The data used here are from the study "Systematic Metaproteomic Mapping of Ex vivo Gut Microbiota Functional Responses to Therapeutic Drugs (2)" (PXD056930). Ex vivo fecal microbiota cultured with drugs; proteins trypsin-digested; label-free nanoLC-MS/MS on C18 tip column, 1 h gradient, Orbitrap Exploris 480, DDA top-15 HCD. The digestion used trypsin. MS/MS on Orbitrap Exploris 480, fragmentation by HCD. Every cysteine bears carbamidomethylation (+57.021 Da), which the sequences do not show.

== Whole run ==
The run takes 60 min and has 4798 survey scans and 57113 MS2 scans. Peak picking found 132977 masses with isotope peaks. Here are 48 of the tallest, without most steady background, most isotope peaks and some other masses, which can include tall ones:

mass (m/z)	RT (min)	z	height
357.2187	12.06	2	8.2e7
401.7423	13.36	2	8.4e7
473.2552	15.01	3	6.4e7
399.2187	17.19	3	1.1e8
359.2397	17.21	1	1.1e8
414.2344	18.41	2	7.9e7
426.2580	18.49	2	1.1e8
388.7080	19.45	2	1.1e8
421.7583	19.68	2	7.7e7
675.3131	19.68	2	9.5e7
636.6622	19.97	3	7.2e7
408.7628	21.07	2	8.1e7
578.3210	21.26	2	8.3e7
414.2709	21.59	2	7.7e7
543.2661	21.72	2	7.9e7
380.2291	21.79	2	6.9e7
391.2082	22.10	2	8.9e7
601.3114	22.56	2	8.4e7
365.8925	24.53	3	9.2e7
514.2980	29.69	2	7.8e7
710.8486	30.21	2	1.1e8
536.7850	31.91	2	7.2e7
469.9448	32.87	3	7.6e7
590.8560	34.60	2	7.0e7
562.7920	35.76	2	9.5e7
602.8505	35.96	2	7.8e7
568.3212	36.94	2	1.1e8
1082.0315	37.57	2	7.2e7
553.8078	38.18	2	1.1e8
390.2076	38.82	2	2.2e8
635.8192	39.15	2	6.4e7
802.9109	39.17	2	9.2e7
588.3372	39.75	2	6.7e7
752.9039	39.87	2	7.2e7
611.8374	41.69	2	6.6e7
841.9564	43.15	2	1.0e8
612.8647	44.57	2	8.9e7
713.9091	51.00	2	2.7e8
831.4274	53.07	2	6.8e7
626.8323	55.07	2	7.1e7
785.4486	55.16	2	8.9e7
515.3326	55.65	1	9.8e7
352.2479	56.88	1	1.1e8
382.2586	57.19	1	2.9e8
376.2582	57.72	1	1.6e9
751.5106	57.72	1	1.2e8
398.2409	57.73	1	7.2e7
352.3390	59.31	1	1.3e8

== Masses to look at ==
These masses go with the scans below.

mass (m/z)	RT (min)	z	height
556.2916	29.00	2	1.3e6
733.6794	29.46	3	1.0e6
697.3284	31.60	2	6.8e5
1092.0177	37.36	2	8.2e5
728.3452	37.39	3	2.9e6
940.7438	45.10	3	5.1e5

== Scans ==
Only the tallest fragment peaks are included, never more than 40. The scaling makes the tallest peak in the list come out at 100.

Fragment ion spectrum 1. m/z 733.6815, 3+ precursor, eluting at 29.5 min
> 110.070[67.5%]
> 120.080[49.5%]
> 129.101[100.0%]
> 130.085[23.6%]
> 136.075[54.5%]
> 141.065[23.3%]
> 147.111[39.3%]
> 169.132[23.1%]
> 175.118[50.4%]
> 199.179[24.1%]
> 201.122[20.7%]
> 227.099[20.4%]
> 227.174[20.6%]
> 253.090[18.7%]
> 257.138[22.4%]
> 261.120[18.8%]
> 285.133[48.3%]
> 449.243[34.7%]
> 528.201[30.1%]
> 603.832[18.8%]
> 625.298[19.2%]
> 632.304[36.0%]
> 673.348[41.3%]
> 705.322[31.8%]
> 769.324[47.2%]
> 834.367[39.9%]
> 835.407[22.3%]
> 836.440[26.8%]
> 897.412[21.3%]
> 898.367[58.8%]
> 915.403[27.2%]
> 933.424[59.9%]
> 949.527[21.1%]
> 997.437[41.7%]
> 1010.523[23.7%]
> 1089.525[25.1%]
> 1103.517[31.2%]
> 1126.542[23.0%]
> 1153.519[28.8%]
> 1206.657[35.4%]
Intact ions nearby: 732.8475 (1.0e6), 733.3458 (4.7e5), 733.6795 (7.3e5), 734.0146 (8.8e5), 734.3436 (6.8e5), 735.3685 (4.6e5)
Candidates, best first: {"EEAKGTDTTIGVVEGM[Oxidation]QFDR": "fairly high"}
Annotation: 898.37 [y7], 175.12 [y1], 120.08 [Imm-F], 769.32 [y6], 997.44 [y8], 834.37 [y7-64], 1103.52 [b11], 1153.52 [y10], 915.40 [b9-18], 1089.53 [y10-64], 625.30 [y11-17(2+)]

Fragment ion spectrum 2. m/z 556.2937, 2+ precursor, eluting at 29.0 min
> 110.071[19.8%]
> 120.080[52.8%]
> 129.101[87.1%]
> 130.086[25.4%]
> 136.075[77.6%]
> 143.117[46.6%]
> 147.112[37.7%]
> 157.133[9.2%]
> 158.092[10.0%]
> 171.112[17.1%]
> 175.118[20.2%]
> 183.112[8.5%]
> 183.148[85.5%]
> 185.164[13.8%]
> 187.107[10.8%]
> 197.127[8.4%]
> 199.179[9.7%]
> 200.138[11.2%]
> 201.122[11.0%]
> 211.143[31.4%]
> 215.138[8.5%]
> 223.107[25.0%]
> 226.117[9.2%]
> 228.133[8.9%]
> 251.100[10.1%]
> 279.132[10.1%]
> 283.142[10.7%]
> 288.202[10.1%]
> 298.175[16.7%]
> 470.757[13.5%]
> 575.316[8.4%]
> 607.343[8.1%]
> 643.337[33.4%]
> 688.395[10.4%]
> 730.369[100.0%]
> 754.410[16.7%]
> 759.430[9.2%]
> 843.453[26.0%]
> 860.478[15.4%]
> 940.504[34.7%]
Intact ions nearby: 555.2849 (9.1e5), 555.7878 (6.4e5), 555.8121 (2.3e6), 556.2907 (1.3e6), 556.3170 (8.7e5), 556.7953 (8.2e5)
Candidates, best first: {"NDKFVDFVK": "fairly high"}
Annotation: 129.10 [y1-18], 120.08 [Imm-F], 147.11 [y1], 130.09 [y1-17], 754.41 [y6], 607.34 [y5]

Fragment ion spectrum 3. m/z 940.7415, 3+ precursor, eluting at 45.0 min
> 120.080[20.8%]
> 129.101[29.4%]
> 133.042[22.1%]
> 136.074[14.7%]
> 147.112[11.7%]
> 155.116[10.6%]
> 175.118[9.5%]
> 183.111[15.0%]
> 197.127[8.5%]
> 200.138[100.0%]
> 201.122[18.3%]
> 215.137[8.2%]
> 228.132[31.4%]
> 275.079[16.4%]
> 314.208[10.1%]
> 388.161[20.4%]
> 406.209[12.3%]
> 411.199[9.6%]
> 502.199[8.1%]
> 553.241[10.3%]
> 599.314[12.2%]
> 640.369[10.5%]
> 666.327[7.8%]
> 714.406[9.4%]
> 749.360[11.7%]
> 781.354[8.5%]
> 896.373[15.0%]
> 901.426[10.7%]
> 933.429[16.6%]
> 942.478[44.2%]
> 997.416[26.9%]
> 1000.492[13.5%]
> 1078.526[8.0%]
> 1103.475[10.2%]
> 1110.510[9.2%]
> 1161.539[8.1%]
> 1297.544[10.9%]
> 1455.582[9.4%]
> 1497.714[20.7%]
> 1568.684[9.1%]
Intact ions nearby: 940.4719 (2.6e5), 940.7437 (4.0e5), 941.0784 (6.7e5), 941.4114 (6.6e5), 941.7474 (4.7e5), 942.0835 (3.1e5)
Candidates, best first: {"NICNISCDKFLDDDLTDDIM[Oxidation]CVK": "high"}
Annotation: 200.14 [a2], 228.13 [b2], 129.10 [y1-18], 997.42 [y8], 133.04 [Imm-C(cam)], 120.08 [Imm-F], 388.16 [b3], 201.12 [IS internal], 933.43 [y8-64], 275.08 [CN internal], 183.11 [IS-18 internal], 896.37 [y7], 406.21 [y3], 147.11 [y1], 553.24 [y4], 1103.48 [y18(2+)], 1455.58 [y12], 1110.51 [y9], 1568.68 [y13], 197.13 [LT-18 internal], 781.35 [y6], 215.14 [LT internal], 1161.54 [y10-64], 502.20 [b4], 666.33 [y5]

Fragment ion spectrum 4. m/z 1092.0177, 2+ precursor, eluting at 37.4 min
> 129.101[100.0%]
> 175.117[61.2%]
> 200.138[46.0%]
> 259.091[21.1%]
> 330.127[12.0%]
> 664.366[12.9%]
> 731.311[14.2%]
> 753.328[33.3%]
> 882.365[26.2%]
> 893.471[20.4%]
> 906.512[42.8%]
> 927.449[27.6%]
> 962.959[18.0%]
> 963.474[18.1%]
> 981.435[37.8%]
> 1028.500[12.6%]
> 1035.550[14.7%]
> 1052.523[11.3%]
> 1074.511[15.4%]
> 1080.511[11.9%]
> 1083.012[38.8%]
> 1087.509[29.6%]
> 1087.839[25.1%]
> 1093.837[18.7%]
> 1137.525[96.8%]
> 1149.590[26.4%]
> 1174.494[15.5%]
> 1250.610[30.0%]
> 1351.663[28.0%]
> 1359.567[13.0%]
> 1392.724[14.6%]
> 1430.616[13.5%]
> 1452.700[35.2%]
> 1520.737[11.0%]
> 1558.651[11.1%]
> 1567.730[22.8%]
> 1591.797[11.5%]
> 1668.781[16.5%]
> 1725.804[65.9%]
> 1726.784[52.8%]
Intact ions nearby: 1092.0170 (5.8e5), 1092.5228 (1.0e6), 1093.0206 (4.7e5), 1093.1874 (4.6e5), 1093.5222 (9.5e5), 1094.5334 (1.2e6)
Against scan 1, this peptide measures about 16.00 Da lighter. Shared peaks include that scan's y1. Moved by the same mass: that scan's y6 to 753.33, y7 to 882.37, y8 to 981.44, y10 to 1137.53.
Candidates, best first: {"EEAKGTDTTIGVVEGMQFDR": "high"}
Annotation: 1137.53 [y10], 1725.80 [y16], 175.12 [y1], 200.14 [AK internal], 1083.01 [prec-18(2+)], 981.44 [y8], 1452.70 [y13], 753.33 [y6], 1250.61 [y11], 1351.66 [y12], 927.45 [y17(2+)], 882.37 [y7], 1567.73 [y14], 259.09 [b2], 962.96 [y18(2+)], 1668.78 [y15], 731.31 [b7], 330.13 [b3], 1080.51 [y9]

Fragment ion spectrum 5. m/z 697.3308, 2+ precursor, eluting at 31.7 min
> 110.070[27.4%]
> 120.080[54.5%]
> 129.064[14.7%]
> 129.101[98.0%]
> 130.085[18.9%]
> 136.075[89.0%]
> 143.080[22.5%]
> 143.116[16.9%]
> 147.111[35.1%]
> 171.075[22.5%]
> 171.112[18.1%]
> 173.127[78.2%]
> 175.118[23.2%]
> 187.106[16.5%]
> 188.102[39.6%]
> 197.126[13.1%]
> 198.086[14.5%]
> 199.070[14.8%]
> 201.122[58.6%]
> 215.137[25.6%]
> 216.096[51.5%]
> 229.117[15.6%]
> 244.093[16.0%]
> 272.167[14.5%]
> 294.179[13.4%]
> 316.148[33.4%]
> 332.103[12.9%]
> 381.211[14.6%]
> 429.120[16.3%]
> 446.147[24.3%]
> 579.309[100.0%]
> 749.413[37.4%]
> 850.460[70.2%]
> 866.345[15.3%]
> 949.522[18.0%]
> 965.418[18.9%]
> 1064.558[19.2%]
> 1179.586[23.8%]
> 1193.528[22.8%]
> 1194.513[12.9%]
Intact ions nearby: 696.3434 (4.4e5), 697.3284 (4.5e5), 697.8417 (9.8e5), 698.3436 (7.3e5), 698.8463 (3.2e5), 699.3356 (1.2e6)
Candidates, best first: {"TVDIVDEM[Oxidation]GEAAK": "fairly high"}
Annotation: 129.10 [y1-18], 173.13 [a2], 201.12 [b2], 147.11 [y1], 316.15 [b3], 1193.53 [y11], 965.42 [y9], 130.09 [y1-17], 866.35 [y8]

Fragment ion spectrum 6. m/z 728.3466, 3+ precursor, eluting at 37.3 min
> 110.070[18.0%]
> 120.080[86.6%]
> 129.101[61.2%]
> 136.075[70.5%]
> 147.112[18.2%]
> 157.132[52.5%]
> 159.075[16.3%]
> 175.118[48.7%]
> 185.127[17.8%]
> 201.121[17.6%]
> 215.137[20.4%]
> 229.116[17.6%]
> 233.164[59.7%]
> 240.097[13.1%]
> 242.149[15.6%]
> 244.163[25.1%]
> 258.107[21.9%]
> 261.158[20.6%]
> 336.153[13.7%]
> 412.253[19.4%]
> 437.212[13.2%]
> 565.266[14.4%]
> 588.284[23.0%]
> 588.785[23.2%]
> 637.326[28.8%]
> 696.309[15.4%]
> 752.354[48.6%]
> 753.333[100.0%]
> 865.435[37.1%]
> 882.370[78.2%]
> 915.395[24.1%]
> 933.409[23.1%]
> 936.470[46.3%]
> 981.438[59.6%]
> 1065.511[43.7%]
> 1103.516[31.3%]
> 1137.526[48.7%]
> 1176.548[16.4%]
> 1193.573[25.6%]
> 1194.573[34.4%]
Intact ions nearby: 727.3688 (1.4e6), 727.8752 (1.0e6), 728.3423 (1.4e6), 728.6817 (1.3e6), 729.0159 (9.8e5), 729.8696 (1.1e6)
Same neutral mass as scan 4, in a different charge state and at about the same time. Recurring here: scan 4's y1, y6, y7, y8 and y10.
Candidates, best first: {"EEAKGTDTTIGVVEGMQFDR": "high"}
Annotation: 753.33 [y6], 120.08 [Imm-F], 882.37 [y7], 981.44 [y8], 1137.53 [y10], 175.12 [y1], 1103.52 [b11], 915.40 [b9-18], 933.41 [b9], 696.31 [y5], 565.27 [y4], 437.21 [y3]

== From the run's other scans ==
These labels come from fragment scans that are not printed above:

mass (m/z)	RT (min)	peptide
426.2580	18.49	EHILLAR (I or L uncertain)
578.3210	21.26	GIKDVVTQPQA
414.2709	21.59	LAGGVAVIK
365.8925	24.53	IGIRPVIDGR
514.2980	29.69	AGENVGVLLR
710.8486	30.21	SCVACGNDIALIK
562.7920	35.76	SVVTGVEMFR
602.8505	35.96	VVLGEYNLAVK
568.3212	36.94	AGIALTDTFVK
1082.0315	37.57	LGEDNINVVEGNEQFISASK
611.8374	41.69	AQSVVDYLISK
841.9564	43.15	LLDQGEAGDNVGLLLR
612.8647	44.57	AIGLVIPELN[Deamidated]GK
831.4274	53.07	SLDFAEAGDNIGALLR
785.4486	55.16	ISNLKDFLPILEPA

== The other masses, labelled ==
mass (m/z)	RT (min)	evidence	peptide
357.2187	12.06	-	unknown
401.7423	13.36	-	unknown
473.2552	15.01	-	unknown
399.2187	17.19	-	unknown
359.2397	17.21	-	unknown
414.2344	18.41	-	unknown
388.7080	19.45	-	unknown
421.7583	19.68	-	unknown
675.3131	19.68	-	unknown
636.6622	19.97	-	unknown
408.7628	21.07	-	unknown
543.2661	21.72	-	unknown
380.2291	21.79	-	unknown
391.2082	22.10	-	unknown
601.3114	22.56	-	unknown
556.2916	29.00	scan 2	NDKFVDFVK
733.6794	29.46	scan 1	EEAKGTDTTIGVVEGM[Oxidation]QFDR
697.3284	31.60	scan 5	TVDIVDEM[Oxidation]GEAAK
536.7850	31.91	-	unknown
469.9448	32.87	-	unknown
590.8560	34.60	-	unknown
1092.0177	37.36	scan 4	EEAKGTDTTIGVVEGMQFDR
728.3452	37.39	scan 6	EEAKGTDTTIGVVEGMQFDR
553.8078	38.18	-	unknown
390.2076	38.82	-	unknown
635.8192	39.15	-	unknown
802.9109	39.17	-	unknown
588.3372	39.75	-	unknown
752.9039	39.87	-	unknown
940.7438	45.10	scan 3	NICNISCDKFLDDDLTDDIM[Oxidation]CVK
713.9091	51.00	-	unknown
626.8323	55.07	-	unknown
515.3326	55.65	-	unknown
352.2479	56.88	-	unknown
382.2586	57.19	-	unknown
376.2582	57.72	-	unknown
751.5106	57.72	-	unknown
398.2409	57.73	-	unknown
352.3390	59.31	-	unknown